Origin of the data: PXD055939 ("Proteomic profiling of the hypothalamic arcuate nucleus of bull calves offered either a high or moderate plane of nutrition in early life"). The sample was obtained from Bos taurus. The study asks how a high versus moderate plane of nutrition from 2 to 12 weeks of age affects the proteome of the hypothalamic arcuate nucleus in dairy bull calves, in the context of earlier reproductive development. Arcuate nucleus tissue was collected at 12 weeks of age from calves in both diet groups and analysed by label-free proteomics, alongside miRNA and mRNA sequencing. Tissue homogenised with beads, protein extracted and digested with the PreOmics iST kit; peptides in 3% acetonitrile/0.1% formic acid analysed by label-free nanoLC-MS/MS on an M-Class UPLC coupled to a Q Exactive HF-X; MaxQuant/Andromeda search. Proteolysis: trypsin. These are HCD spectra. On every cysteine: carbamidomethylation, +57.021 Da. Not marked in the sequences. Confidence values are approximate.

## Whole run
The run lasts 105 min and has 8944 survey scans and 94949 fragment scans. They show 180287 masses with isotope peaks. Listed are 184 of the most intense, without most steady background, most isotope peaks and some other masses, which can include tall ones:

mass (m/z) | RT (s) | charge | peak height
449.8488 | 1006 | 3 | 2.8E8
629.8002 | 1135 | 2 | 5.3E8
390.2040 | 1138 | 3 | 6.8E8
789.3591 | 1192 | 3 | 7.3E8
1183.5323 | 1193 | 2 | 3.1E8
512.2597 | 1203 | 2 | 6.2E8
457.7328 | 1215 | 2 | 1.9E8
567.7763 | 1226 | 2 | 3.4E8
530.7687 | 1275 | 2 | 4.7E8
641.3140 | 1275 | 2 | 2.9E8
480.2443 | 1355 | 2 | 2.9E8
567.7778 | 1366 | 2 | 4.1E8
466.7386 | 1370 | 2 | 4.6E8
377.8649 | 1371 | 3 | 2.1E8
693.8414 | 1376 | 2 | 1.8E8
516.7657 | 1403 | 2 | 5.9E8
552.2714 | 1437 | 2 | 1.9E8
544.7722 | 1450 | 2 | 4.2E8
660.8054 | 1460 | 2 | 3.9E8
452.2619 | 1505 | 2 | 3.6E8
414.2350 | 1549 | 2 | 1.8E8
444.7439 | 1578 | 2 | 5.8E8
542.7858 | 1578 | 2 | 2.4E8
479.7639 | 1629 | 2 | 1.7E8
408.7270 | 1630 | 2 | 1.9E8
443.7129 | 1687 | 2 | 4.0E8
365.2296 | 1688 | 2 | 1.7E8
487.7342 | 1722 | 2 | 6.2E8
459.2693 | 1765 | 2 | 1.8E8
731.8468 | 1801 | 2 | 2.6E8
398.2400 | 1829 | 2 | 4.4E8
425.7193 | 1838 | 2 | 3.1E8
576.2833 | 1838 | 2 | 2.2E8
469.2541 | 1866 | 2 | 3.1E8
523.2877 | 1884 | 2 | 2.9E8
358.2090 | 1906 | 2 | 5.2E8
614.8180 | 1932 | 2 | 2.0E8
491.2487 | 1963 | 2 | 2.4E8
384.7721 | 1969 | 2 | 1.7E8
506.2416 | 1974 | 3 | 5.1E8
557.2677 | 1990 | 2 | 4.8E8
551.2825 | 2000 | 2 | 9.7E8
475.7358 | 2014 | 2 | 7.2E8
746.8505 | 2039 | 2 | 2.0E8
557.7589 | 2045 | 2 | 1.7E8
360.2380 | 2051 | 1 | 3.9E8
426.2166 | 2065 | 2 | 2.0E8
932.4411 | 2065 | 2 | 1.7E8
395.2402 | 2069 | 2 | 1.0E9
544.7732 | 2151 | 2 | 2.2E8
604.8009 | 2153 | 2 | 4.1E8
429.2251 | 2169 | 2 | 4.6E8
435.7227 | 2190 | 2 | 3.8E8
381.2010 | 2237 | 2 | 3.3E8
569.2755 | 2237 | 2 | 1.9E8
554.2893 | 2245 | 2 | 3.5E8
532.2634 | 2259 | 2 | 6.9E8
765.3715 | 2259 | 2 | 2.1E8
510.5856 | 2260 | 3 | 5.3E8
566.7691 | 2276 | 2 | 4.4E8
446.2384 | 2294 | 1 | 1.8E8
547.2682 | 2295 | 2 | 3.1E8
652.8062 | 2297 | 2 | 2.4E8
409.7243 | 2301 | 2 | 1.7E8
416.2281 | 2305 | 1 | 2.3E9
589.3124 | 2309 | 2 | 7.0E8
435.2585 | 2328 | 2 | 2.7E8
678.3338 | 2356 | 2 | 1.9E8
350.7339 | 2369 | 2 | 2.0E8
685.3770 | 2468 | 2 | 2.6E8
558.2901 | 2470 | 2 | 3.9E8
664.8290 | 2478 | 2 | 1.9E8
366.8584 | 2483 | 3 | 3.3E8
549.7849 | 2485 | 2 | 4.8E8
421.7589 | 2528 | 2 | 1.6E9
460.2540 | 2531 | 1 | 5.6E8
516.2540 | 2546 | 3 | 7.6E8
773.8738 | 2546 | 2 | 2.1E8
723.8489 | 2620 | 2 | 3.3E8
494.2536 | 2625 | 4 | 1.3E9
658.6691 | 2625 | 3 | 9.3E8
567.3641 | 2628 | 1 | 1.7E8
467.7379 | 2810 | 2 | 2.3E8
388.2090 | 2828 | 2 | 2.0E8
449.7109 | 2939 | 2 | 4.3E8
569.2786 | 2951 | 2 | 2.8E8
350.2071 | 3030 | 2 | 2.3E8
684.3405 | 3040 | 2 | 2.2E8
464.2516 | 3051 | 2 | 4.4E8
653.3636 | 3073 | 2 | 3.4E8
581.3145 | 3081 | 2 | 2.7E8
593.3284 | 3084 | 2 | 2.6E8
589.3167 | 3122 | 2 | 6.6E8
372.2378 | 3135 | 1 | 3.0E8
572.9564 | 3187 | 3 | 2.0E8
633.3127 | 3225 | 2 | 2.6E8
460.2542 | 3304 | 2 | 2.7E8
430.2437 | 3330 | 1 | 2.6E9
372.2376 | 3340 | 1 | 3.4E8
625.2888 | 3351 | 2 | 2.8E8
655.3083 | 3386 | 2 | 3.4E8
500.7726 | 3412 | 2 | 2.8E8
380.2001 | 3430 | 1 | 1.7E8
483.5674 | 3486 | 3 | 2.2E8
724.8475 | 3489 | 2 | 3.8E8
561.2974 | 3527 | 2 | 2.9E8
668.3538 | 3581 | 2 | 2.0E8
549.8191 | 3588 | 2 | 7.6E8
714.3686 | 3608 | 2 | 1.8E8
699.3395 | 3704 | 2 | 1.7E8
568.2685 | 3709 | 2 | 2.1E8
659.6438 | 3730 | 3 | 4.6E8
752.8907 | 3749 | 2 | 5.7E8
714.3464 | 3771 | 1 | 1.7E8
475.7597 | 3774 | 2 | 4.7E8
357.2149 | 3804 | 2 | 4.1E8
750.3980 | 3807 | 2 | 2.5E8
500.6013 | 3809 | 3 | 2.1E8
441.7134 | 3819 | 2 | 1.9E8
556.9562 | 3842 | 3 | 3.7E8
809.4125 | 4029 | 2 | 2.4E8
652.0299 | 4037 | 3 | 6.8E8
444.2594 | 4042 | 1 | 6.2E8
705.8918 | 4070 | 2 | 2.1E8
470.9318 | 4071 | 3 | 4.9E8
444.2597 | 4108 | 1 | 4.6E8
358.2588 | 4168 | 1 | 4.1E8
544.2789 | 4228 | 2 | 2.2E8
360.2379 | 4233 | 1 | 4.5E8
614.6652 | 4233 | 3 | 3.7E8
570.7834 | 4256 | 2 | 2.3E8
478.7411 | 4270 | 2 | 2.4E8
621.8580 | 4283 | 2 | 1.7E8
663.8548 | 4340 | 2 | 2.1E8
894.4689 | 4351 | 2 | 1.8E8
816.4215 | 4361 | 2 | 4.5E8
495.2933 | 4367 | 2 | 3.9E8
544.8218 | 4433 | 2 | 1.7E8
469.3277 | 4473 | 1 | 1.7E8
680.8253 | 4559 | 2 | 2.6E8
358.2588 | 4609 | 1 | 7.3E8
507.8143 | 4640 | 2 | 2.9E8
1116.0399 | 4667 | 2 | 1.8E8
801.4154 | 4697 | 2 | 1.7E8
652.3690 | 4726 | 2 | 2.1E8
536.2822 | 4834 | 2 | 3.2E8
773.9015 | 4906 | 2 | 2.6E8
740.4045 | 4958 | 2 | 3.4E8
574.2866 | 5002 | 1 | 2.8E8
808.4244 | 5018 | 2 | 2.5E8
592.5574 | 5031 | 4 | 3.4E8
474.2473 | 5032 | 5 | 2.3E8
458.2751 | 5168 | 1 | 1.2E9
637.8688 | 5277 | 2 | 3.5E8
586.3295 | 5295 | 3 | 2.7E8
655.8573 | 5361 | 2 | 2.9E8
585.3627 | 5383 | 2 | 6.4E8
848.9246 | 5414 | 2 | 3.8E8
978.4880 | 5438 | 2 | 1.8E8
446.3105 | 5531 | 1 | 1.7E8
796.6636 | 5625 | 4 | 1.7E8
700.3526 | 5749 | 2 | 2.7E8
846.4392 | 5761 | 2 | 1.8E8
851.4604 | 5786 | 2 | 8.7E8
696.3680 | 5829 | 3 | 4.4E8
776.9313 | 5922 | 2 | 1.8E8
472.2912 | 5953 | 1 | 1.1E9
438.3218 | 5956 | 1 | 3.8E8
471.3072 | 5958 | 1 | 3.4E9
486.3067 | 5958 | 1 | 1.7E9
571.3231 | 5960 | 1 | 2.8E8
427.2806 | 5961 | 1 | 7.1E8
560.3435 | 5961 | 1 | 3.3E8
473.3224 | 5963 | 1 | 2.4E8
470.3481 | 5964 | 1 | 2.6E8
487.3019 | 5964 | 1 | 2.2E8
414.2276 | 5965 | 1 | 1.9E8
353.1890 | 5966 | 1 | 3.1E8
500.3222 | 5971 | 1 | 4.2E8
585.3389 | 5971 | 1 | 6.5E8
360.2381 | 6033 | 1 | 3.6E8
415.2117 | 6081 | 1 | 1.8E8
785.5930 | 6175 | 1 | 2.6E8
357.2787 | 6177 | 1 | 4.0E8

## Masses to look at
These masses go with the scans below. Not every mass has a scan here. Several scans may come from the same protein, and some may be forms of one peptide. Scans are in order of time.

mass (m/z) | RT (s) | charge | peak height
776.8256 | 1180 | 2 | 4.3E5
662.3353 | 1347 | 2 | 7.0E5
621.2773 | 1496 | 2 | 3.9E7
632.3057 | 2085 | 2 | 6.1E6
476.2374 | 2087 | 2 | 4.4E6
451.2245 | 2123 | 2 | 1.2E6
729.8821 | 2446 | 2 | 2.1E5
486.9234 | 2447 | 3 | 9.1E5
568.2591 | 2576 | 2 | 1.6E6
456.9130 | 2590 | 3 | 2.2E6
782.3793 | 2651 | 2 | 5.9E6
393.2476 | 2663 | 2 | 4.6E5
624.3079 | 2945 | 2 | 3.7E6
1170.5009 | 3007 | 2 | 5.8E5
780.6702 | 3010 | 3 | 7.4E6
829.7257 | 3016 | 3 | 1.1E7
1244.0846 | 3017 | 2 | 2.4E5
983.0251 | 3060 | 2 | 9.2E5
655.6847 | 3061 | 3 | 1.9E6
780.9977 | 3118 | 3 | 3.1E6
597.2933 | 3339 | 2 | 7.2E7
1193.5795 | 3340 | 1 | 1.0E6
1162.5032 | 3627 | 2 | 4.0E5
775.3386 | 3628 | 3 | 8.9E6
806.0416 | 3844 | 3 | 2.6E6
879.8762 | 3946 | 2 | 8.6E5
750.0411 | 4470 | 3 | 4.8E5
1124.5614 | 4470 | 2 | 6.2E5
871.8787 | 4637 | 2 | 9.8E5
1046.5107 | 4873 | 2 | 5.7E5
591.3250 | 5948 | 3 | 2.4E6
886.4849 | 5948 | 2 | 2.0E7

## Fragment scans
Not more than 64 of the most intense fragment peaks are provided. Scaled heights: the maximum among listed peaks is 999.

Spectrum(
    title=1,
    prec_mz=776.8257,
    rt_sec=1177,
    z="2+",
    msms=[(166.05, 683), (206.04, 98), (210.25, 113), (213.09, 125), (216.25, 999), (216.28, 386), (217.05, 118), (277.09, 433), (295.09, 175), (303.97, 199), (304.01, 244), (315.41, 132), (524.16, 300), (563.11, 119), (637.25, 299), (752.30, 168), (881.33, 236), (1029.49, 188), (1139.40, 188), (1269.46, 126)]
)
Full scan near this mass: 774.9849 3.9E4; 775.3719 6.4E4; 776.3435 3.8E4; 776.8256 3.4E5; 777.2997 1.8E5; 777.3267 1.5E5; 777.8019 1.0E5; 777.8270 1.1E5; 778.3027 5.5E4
Fragment matches:
- y1 +M[Oxidation], 166.05
- y2 +E, 295.09
- y4 +ND, 524.16
- y5 +I, 637.25
- b9, 1029.49
- y2-H2O, 277.09
Plausible peptides:
1. ENADKTEQINDEM[Oxidation]	0.90
From: Secretogranin-2 (SCG2, P20616)

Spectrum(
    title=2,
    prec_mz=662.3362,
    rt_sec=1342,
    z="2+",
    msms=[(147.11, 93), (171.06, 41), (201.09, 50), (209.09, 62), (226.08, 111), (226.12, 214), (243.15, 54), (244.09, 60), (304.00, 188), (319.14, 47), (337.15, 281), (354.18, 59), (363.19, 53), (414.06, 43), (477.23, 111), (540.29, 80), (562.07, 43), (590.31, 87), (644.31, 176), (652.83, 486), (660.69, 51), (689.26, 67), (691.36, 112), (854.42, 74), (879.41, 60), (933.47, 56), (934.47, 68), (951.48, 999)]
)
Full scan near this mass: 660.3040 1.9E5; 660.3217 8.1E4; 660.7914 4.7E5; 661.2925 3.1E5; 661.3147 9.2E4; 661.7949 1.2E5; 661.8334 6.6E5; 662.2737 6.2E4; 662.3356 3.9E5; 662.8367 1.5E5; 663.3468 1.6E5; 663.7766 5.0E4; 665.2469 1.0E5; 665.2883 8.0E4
Fragment matches:
- y1 +K, 147.11
- y3 +SE, 363.19
- y4 +N, 477.23
- y5 +L, 590.31
- y6 +T, 691.36
- y7 +Y, 854.42
- y8 +P, 951.48
- y9++ +K, 540.29
- b2 +EN, 244.09
- y8-H2O, 933.47
- b2-H2O, 226.08
- b3-H2O, 354.18
- precursor-H2O++, 652.83
- int NK, 243.15
- y8-H2O M+1, 934.47
Plausible peptides:
1. ENKPYTLNSEK picked at isotope +1	0.99
From: Secretogranin-2 (SCG2, P20616)

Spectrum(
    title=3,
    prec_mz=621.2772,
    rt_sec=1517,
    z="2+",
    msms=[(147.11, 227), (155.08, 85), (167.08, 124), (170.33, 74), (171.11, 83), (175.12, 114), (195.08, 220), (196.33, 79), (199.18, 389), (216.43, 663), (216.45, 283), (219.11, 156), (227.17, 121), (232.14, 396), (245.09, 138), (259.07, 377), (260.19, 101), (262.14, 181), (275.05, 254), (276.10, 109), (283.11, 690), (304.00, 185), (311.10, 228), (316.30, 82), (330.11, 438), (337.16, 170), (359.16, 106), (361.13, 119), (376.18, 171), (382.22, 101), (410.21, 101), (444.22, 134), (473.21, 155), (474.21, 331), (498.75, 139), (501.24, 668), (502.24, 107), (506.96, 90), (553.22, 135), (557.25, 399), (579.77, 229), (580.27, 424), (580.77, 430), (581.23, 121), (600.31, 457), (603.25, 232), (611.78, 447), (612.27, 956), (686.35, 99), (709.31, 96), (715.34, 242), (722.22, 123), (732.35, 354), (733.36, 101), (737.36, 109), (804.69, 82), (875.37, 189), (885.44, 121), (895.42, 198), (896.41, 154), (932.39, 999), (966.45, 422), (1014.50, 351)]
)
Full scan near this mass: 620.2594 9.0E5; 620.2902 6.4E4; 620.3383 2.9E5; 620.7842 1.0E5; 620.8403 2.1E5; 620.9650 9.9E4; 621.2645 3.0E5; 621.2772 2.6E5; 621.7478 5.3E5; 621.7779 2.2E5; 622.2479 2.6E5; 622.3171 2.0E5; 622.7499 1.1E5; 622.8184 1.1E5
Fragment matches:
- y1 +K, 147.11
- y2 +D, 262.14
- y3 +N, 376.18
- y6 +ENL, 732.35
- y7 +Y, 895.42
- y8 +A, 966.45
- y9++ +M[Oxidation], 557.25
- b2 +QM[Oxidation], 276.10
- y3-NH3, 359.16
- y6-NH3, 715.34
- b2-NH3, 259.07
- b3-NH3, 330.11
- precursor-H2O++, 612.27
Plausible peptides:
1. QM[Oxidation]AYENLNDK	0.99
From: Secretogranin-2 (SCG2, P20616)
Likely interfering peptide: M[Oxidation]YGCDVGPDGR, charge 2, m/z 621.75; its peaks: y1 175.12, y2 232.14, b2 311.10, y4 444.22, y5 501.24, y6 600.31, y8 875.37, y9 932.39

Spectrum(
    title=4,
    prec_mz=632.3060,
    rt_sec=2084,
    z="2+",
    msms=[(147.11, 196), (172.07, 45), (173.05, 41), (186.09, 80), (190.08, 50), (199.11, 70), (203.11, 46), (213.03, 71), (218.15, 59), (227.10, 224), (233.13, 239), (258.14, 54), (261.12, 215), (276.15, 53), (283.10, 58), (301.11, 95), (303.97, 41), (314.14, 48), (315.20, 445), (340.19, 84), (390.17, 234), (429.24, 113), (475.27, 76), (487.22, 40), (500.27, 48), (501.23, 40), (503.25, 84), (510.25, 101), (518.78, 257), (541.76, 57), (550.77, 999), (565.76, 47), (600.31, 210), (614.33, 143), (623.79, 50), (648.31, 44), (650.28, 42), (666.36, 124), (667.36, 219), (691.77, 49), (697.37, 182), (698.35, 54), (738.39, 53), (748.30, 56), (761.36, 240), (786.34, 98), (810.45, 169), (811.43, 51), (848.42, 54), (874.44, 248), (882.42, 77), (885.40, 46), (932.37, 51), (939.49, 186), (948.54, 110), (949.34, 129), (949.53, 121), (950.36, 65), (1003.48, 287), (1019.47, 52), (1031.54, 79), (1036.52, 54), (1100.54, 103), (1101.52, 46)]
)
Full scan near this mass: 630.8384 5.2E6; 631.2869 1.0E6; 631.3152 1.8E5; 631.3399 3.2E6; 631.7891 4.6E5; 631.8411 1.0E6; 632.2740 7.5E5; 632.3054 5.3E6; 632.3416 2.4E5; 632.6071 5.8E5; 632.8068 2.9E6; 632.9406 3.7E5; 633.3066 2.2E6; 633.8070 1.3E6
Fragment matches:
- y1 +K, 147.11
- y2 +A, 218.15
- y3 +P, 315.20
- y4 +N, 429.24
- y6 +NA, 614.33
- y7 +M[Oxidation], 761.36
- y8 +I, 874.44
- y9 +E, 1003.48
- y10 +P, 1100.54
- y10++, 550.77
- b2 +YP, 261.12
- b3 +E, 390.17
- b4 +I, 503.25
- b5 +M[Oxidation], 650.28
- y7-CH4SO, 697.37
- y8-CH4SO, 810.45
- y9-CH4SO, 939.49
- y10-CH4SO++, 518.78
- b8-NH3, 932.37
- a2, 233.13
- precursor-CH4SO++, 600.31
- precursor-NH3++, 623.79
- int NA, 186.09
- int PE-CO, 199.11
- int PE, 227.10
- int PEI, 340.19
Plausible peptides:
1. YPEIM[Oxidation]NANPAK	0.99
From: Secretogranin-2 (SCG2, P20616)

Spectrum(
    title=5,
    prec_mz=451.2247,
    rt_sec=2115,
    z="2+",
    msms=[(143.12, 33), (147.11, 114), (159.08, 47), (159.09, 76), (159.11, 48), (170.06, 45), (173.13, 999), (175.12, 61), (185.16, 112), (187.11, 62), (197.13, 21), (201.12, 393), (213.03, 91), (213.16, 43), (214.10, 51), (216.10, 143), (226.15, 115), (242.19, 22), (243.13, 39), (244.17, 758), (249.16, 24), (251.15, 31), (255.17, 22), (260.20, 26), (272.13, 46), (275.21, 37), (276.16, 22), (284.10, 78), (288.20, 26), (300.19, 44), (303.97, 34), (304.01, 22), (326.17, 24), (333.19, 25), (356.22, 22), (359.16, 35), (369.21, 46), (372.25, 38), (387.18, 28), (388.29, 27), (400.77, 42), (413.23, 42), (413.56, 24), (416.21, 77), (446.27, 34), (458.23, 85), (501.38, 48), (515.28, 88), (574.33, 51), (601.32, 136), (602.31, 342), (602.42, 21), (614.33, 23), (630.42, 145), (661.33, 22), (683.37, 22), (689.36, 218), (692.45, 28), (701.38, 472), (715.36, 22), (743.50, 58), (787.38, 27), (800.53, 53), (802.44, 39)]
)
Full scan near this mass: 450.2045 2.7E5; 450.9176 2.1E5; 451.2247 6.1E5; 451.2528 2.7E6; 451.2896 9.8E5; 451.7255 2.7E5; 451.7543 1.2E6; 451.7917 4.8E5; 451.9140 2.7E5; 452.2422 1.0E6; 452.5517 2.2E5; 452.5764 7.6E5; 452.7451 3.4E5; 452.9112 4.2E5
Fragment matches:
- y1 +K, 147.11
- y2 +E, 276.16
- y5 +PVE, 601.32
- y6 +N, 715.36
- y3-H2O, 387.18
- b2-NH3, 284.10
- imm W, 159.09
Plausible peptides:
1. WNPVEEK	0.55
2. none of these	0.45
From: Secretogranin-2 (SCG2, P20616), if the peptide is right

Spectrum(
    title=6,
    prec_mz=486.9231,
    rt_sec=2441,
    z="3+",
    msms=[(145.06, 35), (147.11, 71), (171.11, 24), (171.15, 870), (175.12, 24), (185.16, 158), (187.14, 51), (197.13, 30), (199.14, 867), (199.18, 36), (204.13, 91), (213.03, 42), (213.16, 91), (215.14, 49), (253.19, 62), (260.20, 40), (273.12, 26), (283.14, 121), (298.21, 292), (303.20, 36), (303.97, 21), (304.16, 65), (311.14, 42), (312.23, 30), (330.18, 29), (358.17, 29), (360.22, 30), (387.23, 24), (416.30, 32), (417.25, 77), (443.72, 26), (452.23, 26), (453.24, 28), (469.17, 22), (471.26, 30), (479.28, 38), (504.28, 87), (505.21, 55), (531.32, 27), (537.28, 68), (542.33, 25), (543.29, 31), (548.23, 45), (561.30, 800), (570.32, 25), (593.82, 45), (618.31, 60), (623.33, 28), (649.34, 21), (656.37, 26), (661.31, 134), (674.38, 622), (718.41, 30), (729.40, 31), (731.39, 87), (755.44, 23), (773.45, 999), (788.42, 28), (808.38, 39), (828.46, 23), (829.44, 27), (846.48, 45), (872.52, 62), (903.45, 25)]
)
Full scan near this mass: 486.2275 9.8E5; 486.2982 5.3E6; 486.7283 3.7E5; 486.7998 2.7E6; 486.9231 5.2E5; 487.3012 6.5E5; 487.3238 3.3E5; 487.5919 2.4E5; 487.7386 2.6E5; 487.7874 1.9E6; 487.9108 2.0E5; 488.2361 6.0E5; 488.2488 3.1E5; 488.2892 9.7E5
Fragment matches:
- y1 +K, 147.11
- y3 +LR, 416.30
- y4 +D, 531.32
- y7 +QDE, 903.45
- y7++, 452.23
- y9++ +GL, 537.28
- y10++ +L, 593.82
- b2 +SG, 145.06
- b3 +Q, 273.12
- y7-NH3++, 443.72
- y11-NH3++, 649.34
Plausible peptides:
1. SGQLGLQDEDLRK	0.90
From: Secretogranin-2 (SCG2, P20616)

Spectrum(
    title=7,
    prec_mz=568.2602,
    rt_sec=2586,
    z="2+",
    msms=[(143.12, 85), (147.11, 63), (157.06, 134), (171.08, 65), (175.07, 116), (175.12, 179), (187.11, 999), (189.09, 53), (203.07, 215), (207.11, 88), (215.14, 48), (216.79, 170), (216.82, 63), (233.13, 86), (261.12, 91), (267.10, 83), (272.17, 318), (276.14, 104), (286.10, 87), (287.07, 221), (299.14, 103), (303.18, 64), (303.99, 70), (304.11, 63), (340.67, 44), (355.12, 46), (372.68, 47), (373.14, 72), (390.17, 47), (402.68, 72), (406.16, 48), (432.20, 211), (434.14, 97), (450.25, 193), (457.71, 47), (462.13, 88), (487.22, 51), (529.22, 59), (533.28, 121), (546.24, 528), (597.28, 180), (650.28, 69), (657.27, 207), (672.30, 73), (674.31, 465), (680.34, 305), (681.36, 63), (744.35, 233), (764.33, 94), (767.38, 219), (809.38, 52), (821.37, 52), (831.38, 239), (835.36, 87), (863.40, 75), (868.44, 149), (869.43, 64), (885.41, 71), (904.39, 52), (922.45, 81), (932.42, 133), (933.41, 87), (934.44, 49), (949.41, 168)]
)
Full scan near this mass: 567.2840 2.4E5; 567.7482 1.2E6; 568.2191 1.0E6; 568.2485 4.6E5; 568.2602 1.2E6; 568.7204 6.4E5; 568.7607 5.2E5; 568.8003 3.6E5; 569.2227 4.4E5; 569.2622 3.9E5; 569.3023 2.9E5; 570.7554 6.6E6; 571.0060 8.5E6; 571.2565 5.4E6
Relative to scan 4, this peptide measures about 128.09 Da lighter. Shared peaks include scan 4's b2, b3 and b5. Shifted by that mass: that scan's y3 to 187.11 (y2 here).
Fragment matches:
- y2 +PA, 187.11
- b2 +YP, 261.12
- b3 +E, 390.17
- b5 +IM[Oxidation], 650.28
- b6 +N, 764.33
- b7 +A, 835.36
- b8 +N, 949.41
- b8-CH4SO, 885.41
- a2, 233.13
Plausible peptides:
1. YPEIM[Oxidation]NANPA	0.99
From: Secretogranin-2 (SCG2, P20616)

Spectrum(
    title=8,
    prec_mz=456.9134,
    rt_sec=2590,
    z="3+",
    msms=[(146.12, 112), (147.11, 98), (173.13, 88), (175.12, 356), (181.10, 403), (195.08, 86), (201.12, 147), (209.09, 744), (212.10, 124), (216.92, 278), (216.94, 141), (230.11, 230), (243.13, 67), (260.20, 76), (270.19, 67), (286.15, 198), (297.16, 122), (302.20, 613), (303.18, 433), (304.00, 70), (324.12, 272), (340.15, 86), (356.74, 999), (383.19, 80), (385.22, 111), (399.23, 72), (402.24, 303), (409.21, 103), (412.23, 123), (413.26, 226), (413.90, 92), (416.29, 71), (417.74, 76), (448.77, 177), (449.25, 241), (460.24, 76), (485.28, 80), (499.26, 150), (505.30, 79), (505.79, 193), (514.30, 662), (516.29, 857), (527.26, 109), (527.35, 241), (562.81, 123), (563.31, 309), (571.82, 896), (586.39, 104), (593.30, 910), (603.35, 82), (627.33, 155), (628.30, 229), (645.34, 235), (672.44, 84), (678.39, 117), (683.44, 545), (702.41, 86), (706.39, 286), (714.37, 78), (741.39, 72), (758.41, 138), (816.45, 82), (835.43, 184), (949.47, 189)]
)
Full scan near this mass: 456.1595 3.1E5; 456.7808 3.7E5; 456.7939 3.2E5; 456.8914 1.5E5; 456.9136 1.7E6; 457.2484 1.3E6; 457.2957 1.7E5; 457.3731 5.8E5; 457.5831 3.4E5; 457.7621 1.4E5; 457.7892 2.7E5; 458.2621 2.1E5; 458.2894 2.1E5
Fragment matches:
- y1 +R, 175.12
- y2 +Q, 303.18
- y3 +V, 402.24
- y4 +N, 516.29
- y5 +E, 645.34
- y6 +L, 758.41
- y8++ +LR, 514.30
- y9++ +D, 571.82
- y10+++ +P, 413.90
- y2-NH3, 286.15
- y3-NH3, 385.22
- y4-NH3, 499.26
- y5-NH3, 628.30
- y6-NH3, 741.39
- y7-NH3++, 449.25
- y8-H2O++, 505.30
- y8-NH3++, 505.79
- y9-H2O++, 562.81
- y9-NH3++, 563.31
- b2-H2O, 209.09
- b3-H2O, 324.12
- b5-H2O, 593.30
- b5-H2O++, 297.16
- b6-H2O, 706.39
- b7-H2O, 835.43
- b8-H2O, 949.47
- int LE, 243.13
- int LR, 270.19
- int RLE, 399.23
Plausible peptides:
1. EPDLRLENVQR	0.99
From: Secretogranin-2 (SCG2, P20616)

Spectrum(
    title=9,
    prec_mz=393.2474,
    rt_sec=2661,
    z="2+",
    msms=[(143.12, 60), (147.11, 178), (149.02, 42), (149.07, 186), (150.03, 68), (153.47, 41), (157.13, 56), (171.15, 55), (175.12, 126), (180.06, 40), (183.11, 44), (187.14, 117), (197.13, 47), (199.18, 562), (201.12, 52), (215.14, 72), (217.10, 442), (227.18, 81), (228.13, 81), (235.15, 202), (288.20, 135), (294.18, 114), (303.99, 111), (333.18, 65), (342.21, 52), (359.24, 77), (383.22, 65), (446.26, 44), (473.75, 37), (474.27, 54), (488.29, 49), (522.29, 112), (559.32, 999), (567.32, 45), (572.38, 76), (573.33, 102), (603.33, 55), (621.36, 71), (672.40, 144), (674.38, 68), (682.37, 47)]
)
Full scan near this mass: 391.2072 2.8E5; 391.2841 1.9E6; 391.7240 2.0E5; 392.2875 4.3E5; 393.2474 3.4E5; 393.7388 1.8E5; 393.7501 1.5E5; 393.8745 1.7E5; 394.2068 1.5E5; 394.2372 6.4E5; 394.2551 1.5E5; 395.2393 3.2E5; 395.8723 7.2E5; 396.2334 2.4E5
Fragment matches:
- y1 +R, 175.12
- y2 +L, 288.20
- y3 +A, 359.24
- y4 +E, 488.29
- y5 +A, 559.32
- y6 +I, 672.40
- b2 +II, 227.18
- y3-NH3, 342.21
- a2, 199.18
Plausible peptides:
1. IIAEALR	0.50
2. ILAEAIR	0.50
From: Secretogranin-2 (SCG2, P20616) (or a close relative)

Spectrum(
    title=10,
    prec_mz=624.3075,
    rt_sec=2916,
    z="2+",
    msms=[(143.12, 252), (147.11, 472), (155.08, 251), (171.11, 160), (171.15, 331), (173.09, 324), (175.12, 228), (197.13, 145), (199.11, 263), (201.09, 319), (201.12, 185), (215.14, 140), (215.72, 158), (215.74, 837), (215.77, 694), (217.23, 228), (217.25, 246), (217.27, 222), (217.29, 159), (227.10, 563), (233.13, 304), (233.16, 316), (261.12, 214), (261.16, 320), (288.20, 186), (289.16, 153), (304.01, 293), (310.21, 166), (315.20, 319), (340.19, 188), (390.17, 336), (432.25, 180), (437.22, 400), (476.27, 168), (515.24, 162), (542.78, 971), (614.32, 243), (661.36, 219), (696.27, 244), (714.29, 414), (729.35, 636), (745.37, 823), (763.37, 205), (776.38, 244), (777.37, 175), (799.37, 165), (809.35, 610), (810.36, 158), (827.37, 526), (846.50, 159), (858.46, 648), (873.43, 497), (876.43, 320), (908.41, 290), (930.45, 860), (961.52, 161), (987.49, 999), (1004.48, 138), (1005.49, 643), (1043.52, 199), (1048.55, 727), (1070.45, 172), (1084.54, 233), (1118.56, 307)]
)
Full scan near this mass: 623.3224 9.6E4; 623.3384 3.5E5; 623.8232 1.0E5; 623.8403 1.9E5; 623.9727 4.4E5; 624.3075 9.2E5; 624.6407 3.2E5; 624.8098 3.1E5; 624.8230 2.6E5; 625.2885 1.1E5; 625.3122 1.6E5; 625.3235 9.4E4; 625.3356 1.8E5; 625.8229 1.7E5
Relative to scan 4, the neutral mass is about 16.00 Da lighter. Shared peaks include scan 4's b2, b3, y1, y3 and y6. Moved by the same mass, divided by the ion's charge: that scan's y7 to 745.37, y8 to 858.46, y9 to 987.49, y10 to 1084.54, y10++ to 542.78.
Fragment matches:
- y1 +K, 147.11
- y3 +PA, 315.20
- y6 +NAN, 614.32
- y7 +M, 745.37
- y8 +I, 858.46
- y9 +E, 987.49
- y10 +P, 1084.54
- y10++, 542.78
- b2 +YP, 261.12
- b3 +E, 390.17
- y2-NH3, 201.12
- a2, 233.13
- int PEI, 340.19
Plausible peptides:
1. YPEIMNANPAK	0.99
From: Secretogranin-2 (SCG2, P20616)

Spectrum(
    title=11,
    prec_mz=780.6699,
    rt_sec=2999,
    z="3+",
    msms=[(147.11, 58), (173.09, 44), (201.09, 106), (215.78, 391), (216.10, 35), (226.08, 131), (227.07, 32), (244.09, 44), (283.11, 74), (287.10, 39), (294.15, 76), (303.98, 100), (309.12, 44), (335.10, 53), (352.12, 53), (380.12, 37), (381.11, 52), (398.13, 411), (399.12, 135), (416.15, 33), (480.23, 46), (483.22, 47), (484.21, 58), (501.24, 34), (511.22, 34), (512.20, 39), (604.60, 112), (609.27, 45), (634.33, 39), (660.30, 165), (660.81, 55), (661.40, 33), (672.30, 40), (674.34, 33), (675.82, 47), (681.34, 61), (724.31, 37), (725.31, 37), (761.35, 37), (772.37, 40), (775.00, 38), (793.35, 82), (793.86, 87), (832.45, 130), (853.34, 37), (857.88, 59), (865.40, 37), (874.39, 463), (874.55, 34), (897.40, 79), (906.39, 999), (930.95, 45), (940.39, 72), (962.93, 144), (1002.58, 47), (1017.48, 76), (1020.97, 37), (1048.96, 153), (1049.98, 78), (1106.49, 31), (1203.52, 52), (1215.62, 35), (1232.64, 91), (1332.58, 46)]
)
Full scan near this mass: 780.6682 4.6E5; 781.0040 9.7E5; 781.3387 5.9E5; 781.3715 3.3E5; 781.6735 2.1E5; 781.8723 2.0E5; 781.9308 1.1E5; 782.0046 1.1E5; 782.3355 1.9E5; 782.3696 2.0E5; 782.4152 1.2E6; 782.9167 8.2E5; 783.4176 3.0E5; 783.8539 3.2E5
Fragment matches:
- y1 +K, 147.11
- y2 +M[Oxidation], 294.15
- y3 +W, 480.23
- y4 +E, 609.27
- y6 +ED, 853.34
- y13++, 793.35
- y14++ +E, 857.88
- y15++ +P, 906.39
- y16++ +L, 962.93
- y18++ +GD, 1048.96
- b2 +EN, 244.09
- y5-CH4SO, 660.30
- y13-CH4SO++, 761.35
- y15-CH4SO++, 874.39
- y15-H2O++, 897.40
- b2-H2O, 226.08
- b2-NH3, 227.07
- b3-H2O, 283.11
- b4-H2O, 398.13
- b4-NH3, 399.12
- b5-H2O, 511.22
- b5-NH3, 512.20
- a2, 216.10
- precursor-NH3+++, 775.00
- int NGD, 287.10
- y13++ M+1, 793.86
Plausible peptides:
1. ENGDLPESSRDSLSEDEWM[Oxidation]K	0.99
From: Secretogranin-2 (SCG2, P20616)

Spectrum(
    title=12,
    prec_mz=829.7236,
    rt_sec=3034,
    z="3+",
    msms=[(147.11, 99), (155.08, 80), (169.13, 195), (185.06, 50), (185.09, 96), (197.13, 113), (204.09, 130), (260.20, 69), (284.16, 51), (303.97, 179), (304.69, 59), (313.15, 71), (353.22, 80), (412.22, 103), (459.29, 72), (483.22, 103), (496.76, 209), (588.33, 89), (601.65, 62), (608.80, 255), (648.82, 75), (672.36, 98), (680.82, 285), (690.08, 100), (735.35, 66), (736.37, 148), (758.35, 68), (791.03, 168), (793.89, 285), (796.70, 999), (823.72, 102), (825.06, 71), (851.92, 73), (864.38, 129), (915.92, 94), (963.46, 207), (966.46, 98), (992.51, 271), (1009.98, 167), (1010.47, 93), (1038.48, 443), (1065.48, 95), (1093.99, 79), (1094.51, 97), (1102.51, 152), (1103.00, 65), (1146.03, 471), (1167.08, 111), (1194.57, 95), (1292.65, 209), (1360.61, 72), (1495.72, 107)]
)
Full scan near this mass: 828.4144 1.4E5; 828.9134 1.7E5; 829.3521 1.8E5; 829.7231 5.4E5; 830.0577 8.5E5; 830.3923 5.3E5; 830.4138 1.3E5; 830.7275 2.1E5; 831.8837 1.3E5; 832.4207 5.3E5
Fragment matches:
- y1 +K, 147.11
- y2 +L, 260.20
- y4 +QA, 459.29
- y5 +E, 588.33
- y12++, 736.37
- y13++ +D, 793.89
- y15++ +ED, 915.92
- y16++ +T, 966.46
- y17++ +S, 1009.98
- y18++ +G, 1038.48
- y19++ +Q, 1102.51
- y20++ +S, 1146.03
- y21++ +P, 1194.57
- y21+++, 796.70
- b2 +VP, 197.13
- b3 +S, 284.16
- b4 +Q, 412.22
- y19-NH3++, 1093.99
- a2, 169.13
- precursor-H2O+++, 823.72
- int PSQ, 313.15
Plausible peptides:
1. VPSQGSTEDDRQDENQIEQALK	0.99
From: Secretogranin-2 (SCG2, P20616)

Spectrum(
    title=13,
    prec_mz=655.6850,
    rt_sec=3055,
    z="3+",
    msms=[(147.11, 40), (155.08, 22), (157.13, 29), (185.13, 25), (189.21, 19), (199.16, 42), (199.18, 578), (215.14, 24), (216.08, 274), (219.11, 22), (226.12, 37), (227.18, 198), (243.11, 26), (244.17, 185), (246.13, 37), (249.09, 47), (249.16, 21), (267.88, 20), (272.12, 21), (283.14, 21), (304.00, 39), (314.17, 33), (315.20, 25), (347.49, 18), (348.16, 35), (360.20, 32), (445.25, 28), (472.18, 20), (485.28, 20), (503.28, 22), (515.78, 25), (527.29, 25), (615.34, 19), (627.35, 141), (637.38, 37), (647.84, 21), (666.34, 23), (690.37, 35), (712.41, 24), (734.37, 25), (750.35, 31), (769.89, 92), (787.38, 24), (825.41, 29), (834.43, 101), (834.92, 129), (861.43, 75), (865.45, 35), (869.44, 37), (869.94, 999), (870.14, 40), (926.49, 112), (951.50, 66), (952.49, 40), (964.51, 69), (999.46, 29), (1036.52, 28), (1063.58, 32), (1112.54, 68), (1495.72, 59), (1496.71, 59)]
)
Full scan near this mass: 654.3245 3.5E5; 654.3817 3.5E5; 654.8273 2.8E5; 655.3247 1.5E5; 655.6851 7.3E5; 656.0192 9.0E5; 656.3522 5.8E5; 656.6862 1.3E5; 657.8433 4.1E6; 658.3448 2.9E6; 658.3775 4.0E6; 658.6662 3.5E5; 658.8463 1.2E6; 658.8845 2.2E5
Fragment matches:
- y1 +K, 147.11
- y2 +P, 244.17
- y3 +A, 315.20
- y6 +PQS, 627.35
- y6++, 314.17
- y9 +ENE, 999.46
- y14++, 769.89
- y15++ +E, 834.43
- y16++ +A, 869.94
- y17++ +I, 926.49
- b2 +II, 227.18
- b16++, 861.43
- y15-H2O++, 825.41
- a2, 199.18
- int IA-CO, 157.13
- int IA, 185.13
- int PQ, 226.12
- int AEA, 272.12
- y15++ M+1, 834.92
Plausible peptides:
1. IIAEALRQAENEPQSAPK	0.99
From: Secretogranin-2 (SCG2, P20616)

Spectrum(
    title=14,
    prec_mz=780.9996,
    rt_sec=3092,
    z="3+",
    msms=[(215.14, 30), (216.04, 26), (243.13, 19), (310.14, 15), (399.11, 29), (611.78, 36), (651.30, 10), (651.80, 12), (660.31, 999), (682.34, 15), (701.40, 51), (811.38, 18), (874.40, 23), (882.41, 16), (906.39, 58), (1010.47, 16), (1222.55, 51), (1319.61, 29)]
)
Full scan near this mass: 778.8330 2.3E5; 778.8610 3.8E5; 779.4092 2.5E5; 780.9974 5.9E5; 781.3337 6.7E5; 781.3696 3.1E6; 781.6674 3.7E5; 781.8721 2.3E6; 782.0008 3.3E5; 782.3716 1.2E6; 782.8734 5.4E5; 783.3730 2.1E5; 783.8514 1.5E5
Fragment matches:
- y15++, 906.39
- y15-CH4SO++, 874.40
- b4-H2O, 399.11
Plausible peptides:
1. EN[Deamidated]GDLPESSRDSLSEDEWM[Oxidation]K	0.45
2. EN[Deamidated]GDLP[Oxidation]ESSRDSLSEDEWMK	0.10
3. none of these	0.45
From: Secretogranin-2 (SCG2, P20616), if the peptide is right

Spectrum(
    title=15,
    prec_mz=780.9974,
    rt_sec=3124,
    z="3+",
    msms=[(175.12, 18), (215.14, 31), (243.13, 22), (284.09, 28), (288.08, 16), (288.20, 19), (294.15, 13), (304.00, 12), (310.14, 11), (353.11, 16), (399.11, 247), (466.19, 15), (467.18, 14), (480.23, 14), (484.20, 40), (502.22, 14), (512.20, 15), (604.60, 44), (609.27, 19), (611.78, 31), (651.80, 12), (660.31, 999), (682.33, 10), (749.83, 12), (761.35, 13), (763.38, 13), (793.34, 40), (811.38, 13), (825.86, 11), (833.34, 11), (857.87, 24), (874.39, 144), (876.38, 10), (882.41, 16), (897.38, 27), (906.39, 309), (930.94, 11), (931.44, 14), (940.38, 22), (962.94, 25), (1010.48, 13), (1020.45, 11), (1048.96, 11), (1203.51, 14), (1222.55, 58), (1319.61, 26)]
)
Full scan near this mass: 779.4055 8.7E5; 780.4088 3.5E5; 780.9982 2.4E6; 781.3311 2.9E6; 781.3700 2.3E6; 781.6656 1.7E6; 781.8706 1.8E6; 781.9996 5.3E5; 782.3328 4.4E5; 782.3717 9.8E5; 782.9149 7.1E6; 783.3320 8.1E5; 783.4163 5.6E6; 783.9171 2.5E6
Relative to scan 11, the neutral mass is about 0.98 Da heavier. Shared peaks include that scan's y2, y3, y4, y13++, y14++, y15++, y16++ and y18++.
Fragment matches:
- y2 +M[Oxidation]K, 294.15
- y3 +W, 480.23
- y4 +E, 609.27
- y7 +SED, 940.38
- y12++, 749.83
- y13++ +S, 793.34
- y14++ +E, 857.87
- y15++ +P, 906.39
- y16++ +L, 962.94
- y17++ +D, 1020.45
- y18++ +G, 1048.96
- y7-CH4SO, 876.38
- y13-CH4SO++, 761.35
- y15-CH4SO++, 874.39
- y15-H2O++, 897.38
- y16-CH4SO++, 930.94
- b3-H2O, 284.09
- b4-H2O, 399.11
- b5-H2O, 512.20
- int N[Deamidated]GD, 288.08
- y16-CH4SO++ M+1, 931.44
Plausible peptides:
1. EN[Deamidated]GDLPESSRDSLSEDEWM[Oxidation]K	0.95
From: Secretogranin-2 (SCG2, P20616)

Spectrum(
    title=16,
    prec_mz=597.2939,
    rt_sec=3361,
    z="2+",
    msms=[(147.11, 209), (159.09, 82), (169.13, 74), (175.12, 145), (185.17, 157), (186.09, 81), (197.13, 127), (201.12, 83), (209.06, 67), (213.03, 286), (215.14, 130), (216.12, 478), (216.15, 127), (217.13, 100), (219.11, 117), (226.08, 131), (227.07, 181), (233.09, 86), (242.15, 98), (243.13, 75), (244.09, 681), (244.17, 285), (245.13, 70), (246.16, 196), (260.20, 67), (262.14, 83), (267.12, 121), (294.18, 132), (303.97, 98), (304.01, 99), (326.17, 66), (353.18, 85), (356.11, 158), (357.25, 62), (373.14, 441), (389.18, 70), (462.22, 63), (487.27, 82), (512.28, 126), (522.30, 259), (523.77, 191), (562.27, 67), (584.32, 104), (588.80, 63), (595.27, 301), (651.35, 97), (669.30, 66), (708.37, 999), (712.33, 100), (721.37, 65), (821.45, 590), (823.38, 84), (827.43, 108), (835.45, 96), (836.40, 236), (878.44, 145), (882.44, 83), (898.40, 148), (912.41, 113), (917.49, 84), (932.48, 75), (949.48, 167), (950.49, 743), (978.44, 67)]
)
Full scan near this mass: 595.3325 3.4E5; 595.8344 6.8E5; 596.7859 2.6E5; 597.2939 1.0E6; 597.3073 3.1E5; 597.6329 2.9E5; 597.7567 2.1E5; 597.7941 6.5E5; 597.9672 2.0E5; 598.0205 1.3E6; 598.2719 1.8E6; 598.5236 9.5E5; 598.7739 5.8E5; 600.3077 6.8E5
Fragment matches:
- y1 +R, 175.12
- y2 +A, 246.16
- y4 +YL, 522.30
- y5 +E, 651.35
- y5++, 326.17
- y6 +G, 708.37
- y7 +L, 821.45
- y8 +E, 950.49
- b2 +DQ, 244.09
- b3 +E, 373.14
- y8-H2O, 932.48
- b2-H2O, 226.08
- b2-NH3, 227.07
- b3-NH3, 356.11
- int EL-CO, 215.14
- int EL, 243.13
Plausible peptides:
1. DQELGEYLAR	0.99
From: Secretogranin-2 (SCG2, P20616)

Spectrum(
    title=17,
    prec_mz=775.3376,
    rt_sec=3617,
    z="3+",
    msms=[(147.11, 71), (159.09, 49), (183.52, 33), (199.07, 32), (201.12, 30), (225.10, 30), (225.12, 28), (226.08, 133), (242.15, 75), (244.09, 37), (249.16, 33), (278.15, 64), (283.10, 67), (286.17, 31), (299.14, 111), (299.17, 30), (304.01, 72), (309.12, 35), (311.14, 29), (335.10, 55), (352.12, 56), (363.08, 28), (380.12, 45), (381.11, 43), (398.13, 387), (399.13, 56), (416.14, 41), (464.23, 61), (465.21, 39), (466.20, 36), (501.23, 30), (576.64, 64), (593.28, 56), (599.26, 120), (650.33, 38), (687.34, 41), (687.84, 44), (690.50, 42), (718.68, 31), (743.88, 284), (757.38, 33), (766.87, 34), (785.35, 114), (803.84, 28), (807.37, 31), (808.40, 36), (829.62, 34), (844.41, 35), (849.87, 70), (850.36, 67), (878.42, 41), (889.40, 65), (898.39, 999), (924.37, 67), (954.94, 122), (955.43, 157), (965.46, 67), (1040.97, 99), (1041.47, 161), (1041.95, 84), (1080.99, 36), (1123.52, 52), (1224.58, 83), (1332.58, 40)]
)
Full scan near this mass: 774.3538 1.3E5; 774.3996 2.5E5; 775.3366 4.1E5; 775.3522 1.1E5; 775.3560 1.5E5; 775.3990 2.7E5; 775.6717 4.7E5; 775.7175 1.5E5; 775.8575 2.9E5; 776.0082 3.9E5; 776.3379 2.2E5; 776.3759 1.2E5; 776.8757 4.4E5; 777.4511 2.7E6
Relative to scan 11, the neutral mass is about 16.00 Da lighter. Shared peaks include that scan's b2 and y1. Moved by the same mass, divided by the ion's charge: that scan's y2 to 278.15, y3 to 464.23, y4 to 593.28, y13++ to 785.35, y14++ to 849.87.
Fragment matches:
- y1 +K, 147.11
- y2 +M, 278.15
- y3 +W, 464.23
- y4 +E, 593.28
- y7 +SED, 924.37
- y13++, 785.35
- y14++ +E, 849.87
- y15++ +P, 898.39
- y16++ +L, 954.94
- y18++ +GD, 1040.97
- b2 +EN, 244.09
- b4 +GD, 416.14
- y15-H2O++, 889.40
- b2-H2O, 226.08
- b3-H2O, 283.10
- b4-H2O, 398.13
- int SL, 201.12
- imm W, 159.09
- y18++ M+1, 1041.47
Plausible peptides:
1. ENGDLPESSRDSLSEDEWMK	0.99
From: Secretogranin-2 (SCG2, P20616)

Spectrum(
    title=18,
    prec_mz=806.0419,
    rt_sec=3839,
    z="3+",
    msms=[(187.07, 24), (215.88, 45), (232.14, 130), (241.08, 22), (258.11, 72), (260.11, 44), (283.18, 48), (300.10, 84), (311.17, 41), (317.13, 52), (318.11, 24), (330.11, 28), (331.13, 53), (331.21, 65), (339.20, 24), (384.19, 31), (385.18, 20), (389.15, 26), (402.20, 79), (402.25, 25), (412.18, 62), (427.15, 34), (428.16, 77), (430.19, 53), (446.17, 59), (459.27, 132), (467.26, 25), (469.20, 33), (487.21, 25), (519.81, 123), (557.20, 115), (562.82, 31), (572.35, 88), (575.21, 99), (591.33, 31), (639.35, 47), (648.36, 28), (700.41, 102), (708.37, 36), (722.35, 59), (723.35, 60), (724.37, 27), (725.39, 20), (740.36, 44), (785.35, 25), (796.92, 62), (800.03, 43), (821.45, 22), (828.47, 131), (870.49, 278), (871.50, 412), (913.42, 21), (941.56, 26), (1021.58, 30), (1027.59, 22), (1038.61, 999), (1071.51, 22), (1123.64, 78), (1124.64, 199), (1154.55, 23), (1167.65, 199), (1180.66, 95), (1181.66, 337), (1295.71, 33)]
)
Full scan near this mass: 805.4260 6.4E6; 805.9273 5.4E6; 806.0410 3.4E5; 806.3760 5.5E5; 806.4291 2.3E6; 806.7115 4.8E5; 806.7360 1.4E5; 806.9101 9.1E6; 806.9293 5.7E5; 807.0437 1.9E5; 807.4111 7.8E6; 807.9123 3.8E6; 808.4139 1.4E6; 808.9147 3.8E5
Fragment matches:
- y6, 708.37
- y7 +L, 821.45
- b3-NH3, 330.11
- precursor-H2O+++, 800.03
Plausible peptides:
1. QM[Oxidation]AYENLNDKDQELGEYLAR	0.60
2. none of these	0.40
From: Secretogranin-2 (SCG2, P20616), if the peptide is right
Likely interfering peptide: EGMQEPIQQLGAVGR, charge 2, m/z 806.91; its peaks: b2 187.07, y2 232.14, b3 318.11, y3 331.21, y4 402.25, b4 446.17, y6 572.35, b5 575.21, y7 700.41, b7 785.35, y8 828.47, y9 941.56, y10 1038.61, b10 1154.55, y11 1167.65, y12 1295.71

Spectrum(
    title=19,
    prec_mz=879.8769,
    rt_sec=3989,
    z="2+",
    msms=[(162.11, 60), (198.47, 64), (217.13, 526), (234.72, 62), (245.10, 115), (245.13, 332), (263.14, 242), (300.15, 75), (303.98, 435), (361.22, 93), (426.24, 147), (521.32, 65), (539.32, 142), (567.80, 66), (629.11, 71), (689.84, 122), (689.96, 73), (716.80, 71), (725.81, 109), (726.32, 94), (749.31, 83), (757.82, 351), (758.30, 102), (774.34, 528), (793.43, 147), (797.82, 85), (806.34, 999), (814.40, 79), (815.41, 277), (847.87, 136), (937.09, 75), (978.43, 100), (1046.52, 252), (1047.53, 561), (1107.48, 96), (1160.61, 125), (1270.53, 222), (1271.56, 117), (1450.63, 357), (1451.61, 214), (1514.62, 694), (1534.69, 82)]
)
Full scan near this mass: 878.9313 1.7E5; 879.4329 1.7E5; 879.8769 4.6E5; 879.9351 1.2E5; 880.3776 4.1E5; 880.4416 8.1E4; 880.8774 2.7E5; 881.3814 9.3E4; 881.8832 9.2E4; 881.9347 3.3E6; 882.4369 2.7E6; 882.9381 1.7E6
Fragment matches:
- y2 +PF, 263.14
- y8, 978.43
- y9 +E, 1107.48
- y10 +Y, 1270.53
- y12 +PM[Oxidation], 1514.62
- y12++, 757.82
- y13++ +P, 806.34
- b2 +FP, 245.13
- y12-CH4SO, 1450.63
- y13-CH4SO++, 774.34
- y13-NH3++, 797.82
- a2, 217.13
- precursor-CH4SO++, 847.87
Plausible peptides:
1. FPPM[Oxidation]YEENSRDNPF	0.70
2. FPP[Oxidation]MYEENSRDNPF	0.15
3. none of these	0.15
From: Secretogranin-2 (SCG2, P20616)

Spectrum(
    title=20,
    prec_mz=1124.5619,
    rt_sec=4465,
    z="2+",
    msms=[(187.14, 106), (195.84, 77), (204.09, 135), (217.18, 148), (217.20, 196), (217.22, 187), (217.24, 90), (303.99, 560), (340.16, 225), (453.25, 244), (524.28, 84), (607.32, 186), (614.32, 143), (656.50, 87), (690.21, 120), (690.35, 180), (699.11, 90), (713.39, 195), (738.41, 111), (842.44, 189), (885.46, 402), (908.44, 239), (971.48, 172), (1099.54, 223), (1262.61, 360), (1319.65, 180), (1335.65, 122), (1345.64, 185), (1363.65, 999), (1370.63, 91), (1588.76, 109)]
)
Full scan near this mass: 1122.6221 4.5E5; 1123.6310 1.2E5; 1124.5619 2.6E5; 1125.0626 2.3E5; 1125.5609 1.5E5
Fragment matches:
- y8, 885.46
- b5, 614.32
- b6 +V, 713.39
- b7 +E, 842.44
- b8 +E, 971.48
- b9 +Q, 1099.54
- b10 +Y, 1262.61
- b11 +T, 1363.65
- b13 +PQ, 1588.76
- b15++ +NL, 908.44
- b11-H2O, 1345.64
- a11, 1335.65
- int PQN, 340.16
- int PQNL, 453.25
- int PQNLA, 524.28
Plausible peptides:
1. RTNEIVEEQYTPQNLATLE	0.99
From: Secretogranin-2 (SCG2, P20616)

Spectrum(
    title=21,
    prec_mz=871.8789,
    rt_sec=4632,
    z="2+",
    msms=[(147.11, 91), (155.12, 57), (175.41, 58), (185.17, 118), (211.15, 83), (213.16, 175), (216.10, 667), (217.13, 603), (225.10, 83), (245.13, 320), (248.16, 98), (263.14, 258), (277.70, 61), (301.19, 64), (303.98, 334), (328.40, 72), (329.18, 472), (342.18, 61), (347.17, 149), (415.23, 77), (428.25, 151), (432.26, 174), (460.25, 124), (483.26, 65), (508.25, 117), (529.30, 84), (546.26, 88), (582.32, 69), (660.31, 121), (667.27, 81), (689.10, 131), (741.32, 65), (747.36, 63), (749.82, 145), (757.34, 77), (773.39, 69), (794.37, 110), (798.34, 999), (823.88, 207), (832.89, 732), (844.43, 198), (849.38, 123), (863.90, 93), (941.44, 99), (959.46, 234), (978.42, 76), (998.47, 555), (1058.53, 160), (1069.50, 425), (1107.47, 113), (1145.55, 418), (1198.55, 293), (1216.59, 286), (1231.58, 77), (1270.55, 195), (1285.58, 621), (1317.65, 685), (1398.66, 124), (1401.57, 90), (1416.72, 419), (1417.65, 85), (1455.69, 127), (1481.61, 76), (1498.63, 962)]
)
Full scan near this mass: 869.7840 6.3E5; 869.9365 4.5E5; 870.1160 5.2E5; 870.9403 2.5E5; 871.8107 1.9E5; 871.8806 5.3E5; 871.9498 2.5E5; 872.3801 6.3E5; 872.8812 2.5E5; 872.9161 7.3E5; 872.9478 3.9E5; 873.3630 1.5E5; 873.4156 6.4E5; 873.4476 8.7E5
Fragment matches:
- y2 +PF, 263.14
- y7, 849.38
- y8 +E, 978.42
- y9 +E, 1107.47
- y11 +MY, 1401.57
- y12 +P, 1498.63
- y12++, 749.82
- y13++ +P, 798.34
- b2 +FP, 245.13
- b3 +P, 342.18
- y12-NH3, 1481.61
- a2, 217.13
Plausible peptides:
1. FPPMYEENSRDNPF	0.99
From: Secretogranin-2 (SCG2, P20616)

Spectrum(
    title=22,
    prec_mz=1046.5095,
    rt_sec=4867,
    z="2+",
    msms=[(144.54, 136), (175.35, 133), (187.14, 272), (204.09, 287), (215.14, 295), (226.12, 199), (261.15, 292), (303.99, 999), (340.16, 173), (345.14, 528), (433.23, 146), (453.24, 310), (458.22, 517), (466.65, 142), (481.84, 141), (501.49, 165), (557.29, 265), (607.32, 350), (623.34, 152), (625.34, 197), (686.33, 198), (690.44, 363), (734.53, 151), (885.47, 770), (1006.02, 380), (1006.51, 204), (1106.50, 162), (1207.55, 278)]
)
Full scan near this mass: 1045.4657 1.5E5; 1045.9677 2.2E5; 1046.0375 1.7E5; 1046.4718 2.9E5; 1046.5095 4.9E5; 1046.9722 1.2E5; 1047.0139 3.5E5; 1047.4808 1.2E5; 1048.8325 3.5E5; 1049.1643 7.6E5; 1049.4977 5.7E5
Against scan 20, this peptide measures about 156.10 Da lighter. Recurring here: scan 20's y8. Moved by the same mass: that scan's b5 to 458.22 (b4 here), b6 to 557.29 (b5 here), b7 to 686.33 (b6 here), b10 to 1106.50 (b9 here), b11 to 1207.55 (b10 here).
Fragment matches:
- y2 +LE, 261.15
- y4 +AT, 433.23
- y8, 885.47
- b3 +TNE, 345.14
- b4 +I, 458.22
- b5 +V, 557.29
- b6 +E, 686.33
- b9 +EQY, 1106.50
- b10 +T, 1207.55
- int PQN, 340.16
- int PQNL, 453.24
Plausible peptides:
1. TNEIVEEQYTPQNLATLE	0.90
From: Secretogranin-2 (SCG2, P20616)

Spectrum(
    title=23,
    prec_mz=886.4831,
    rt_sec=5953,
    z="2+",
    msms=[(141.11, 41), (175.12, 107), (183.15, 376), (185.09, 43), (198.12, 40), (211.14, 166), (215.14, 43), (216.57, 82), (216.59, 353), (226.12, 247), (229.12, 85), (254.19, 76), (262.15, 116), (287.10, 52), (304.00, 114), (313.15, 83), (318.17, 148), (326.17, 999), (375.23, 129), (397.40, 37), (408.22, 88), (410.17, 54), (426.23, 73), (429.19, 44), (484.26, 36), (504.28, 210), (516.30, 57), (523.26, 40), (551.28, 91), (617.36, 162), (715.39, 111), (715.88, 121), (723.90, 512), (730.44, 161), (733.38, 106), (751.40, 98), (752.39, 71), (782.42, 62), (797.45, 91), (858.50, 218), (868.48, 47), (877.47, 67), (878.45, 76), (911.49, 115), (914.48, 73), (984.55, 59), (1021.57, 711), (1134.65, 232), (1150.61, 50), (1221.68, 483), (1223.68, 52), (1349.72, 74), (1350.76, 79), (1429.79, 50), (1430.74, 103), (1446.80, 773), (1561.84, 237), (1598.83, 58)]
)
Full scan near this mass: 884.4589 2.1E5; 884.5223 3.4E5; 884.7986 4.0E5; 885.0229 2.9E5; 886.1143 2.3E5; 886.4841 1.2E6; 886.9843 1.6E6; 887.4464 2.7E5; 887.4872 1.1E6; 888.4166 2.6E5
Fragment matches:
- y1 +R, 175.12
- y2 +S, 262.15
- y3 +I, 375.23
- y4 +E, 504.28
- y5 +I, 617.36
- y6 +L, 730.44
- y7 +Q, 858.50
- y8 +Y, 1021.57
- y9 +I, 1134.65
- y10 +S, 1221.68
- y12 +PQ, 1446.80
- y12++, 723.90
- y13 +D, 1561.84
- b2 +PL, 211.14
- b3 +D, 326.17
- b5 +PQ, 551.28
- b7 +SI, 751.40
- y12-NH3, 1429.79
- y12-NH3++, 715.39
- b7-H2O, 733.38
- a2, 183.15
- precursor-H2O++, 877.47
- int PQ-CO, 198.12
- int PQ, 226.12
- int LD, 229.12
- int PQS, 313.15
- int PQSI, 426.23
Plausible peptides:
1. PLDPQSIYQLIEISR	0.99
From: Secretogranin-2 (SCG2, P20616)

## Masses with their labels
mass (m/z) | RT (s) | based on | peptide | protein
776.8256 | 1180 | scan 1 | ENADKTEQINDEM[Oxidation] | SCG2
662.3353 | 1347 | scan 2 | ENKPYTLNSEK picked at isotope +1 | SCG2
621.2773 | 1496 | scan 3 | QM[Oxidation]AYENLNDK | SCG2
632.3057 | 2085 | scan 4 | YPEIM[Oxidation]NANPAK | SCG2
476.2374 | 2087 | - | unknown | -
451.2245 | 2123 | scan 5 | WNPVEEK (uncertain) | SCG2, if the peptide is right
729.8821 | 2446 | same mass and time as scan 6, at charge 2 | SGQLGLQDEDLRK | SCG2
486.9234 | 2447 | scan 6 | SGQLGLQDEDLRK | SCG2
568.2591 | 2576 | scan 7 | YPEIM[Oxidation]NANPA | SCG2
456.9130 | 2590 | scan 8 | EPDLRLENVQR | SCG2
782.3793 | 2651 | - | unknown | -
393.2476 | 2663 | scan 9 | IIAEALR (I or L uncertain) | SCG2 (or a close relative)
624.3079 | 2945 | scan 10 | YPEIMNANPAK | SCG2
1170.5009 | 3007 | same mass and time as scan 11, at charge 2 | ENGDLPESSRDSLSEDEWM[Oxidation]K | SCG2
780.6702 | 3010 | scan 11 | ENGDLPESSRDSLSEDEWM[Oxidation]K | SCG2
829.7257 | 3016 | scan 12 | VPSQGSTEDDRQDENQIEQALK | SCG2
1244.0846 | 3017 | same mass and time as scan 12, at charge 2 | VPSQGSTEDDRQDENQIEQALK | SCG2
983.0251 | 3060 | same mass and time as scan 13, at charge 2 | IIAEALRQAENEPQSAPK | SCG2
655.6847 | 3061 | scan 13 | IIAEALRQAENEPQSAPK | SCG2
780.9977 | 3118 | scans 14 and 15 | EN[Deamidated]GDLPESSRDSLSEDEWM[Oxidation]K | SCG2
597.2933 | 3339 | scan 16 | DQELGEYLAR | SCG2
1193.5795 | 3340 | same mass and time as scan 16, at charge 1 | DQELGEYLAR | SCG2
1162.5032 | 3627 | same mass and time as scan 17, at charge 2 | ENGDLPESSRDSLSEDEWMK | SCG2
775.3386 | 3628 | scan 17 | ENGDLPESSRDSLSEDEWMK | SCG2
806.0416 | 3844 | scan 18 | QM[Oxidation]AYENLNDKDQELGEYLAR (uncertain) | SCG2, if the peptide is right
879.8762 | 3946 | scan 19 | FPPM[Oxidation]YEENSRDNPF (site uncertain) | SCG2
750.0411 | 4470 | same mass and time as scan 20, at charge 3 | RTNEIVEEQYTPQNLATLE | SCG2
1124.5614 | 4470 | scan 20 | RTNEIVEEQYTPQNLATLE | SCG2
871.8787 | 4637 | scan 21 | FPPMYEENSRDNPF | SCG2
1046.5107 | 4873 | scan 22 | TNEIVEEQYTPQNLATLE | SCG2
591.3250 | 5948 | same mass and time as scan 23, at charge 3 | PLDPQSIYQLIEISR | SCG2
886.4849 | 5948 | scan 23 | PLDPQSIYQLIEISR | SCG2

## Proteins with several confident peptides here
- Scans 1, 2, 3, 4, 6, 7, 8, 9, 10, 11, 12, 13, 15, 16, 17, 19, 20, 21, 22 and 23: 16 peptides of Secretogranin-2 (SCG2, P20616). These scans cover residues 39-49, 92-140, 165-178, 180-198, 269-281, 284-296, 341-355, 487-506, 511-521 and 523-544 of its 613 residues. 1 of the peptides could also come from a close relative. Scans 5, 14 and 18 may belong here too.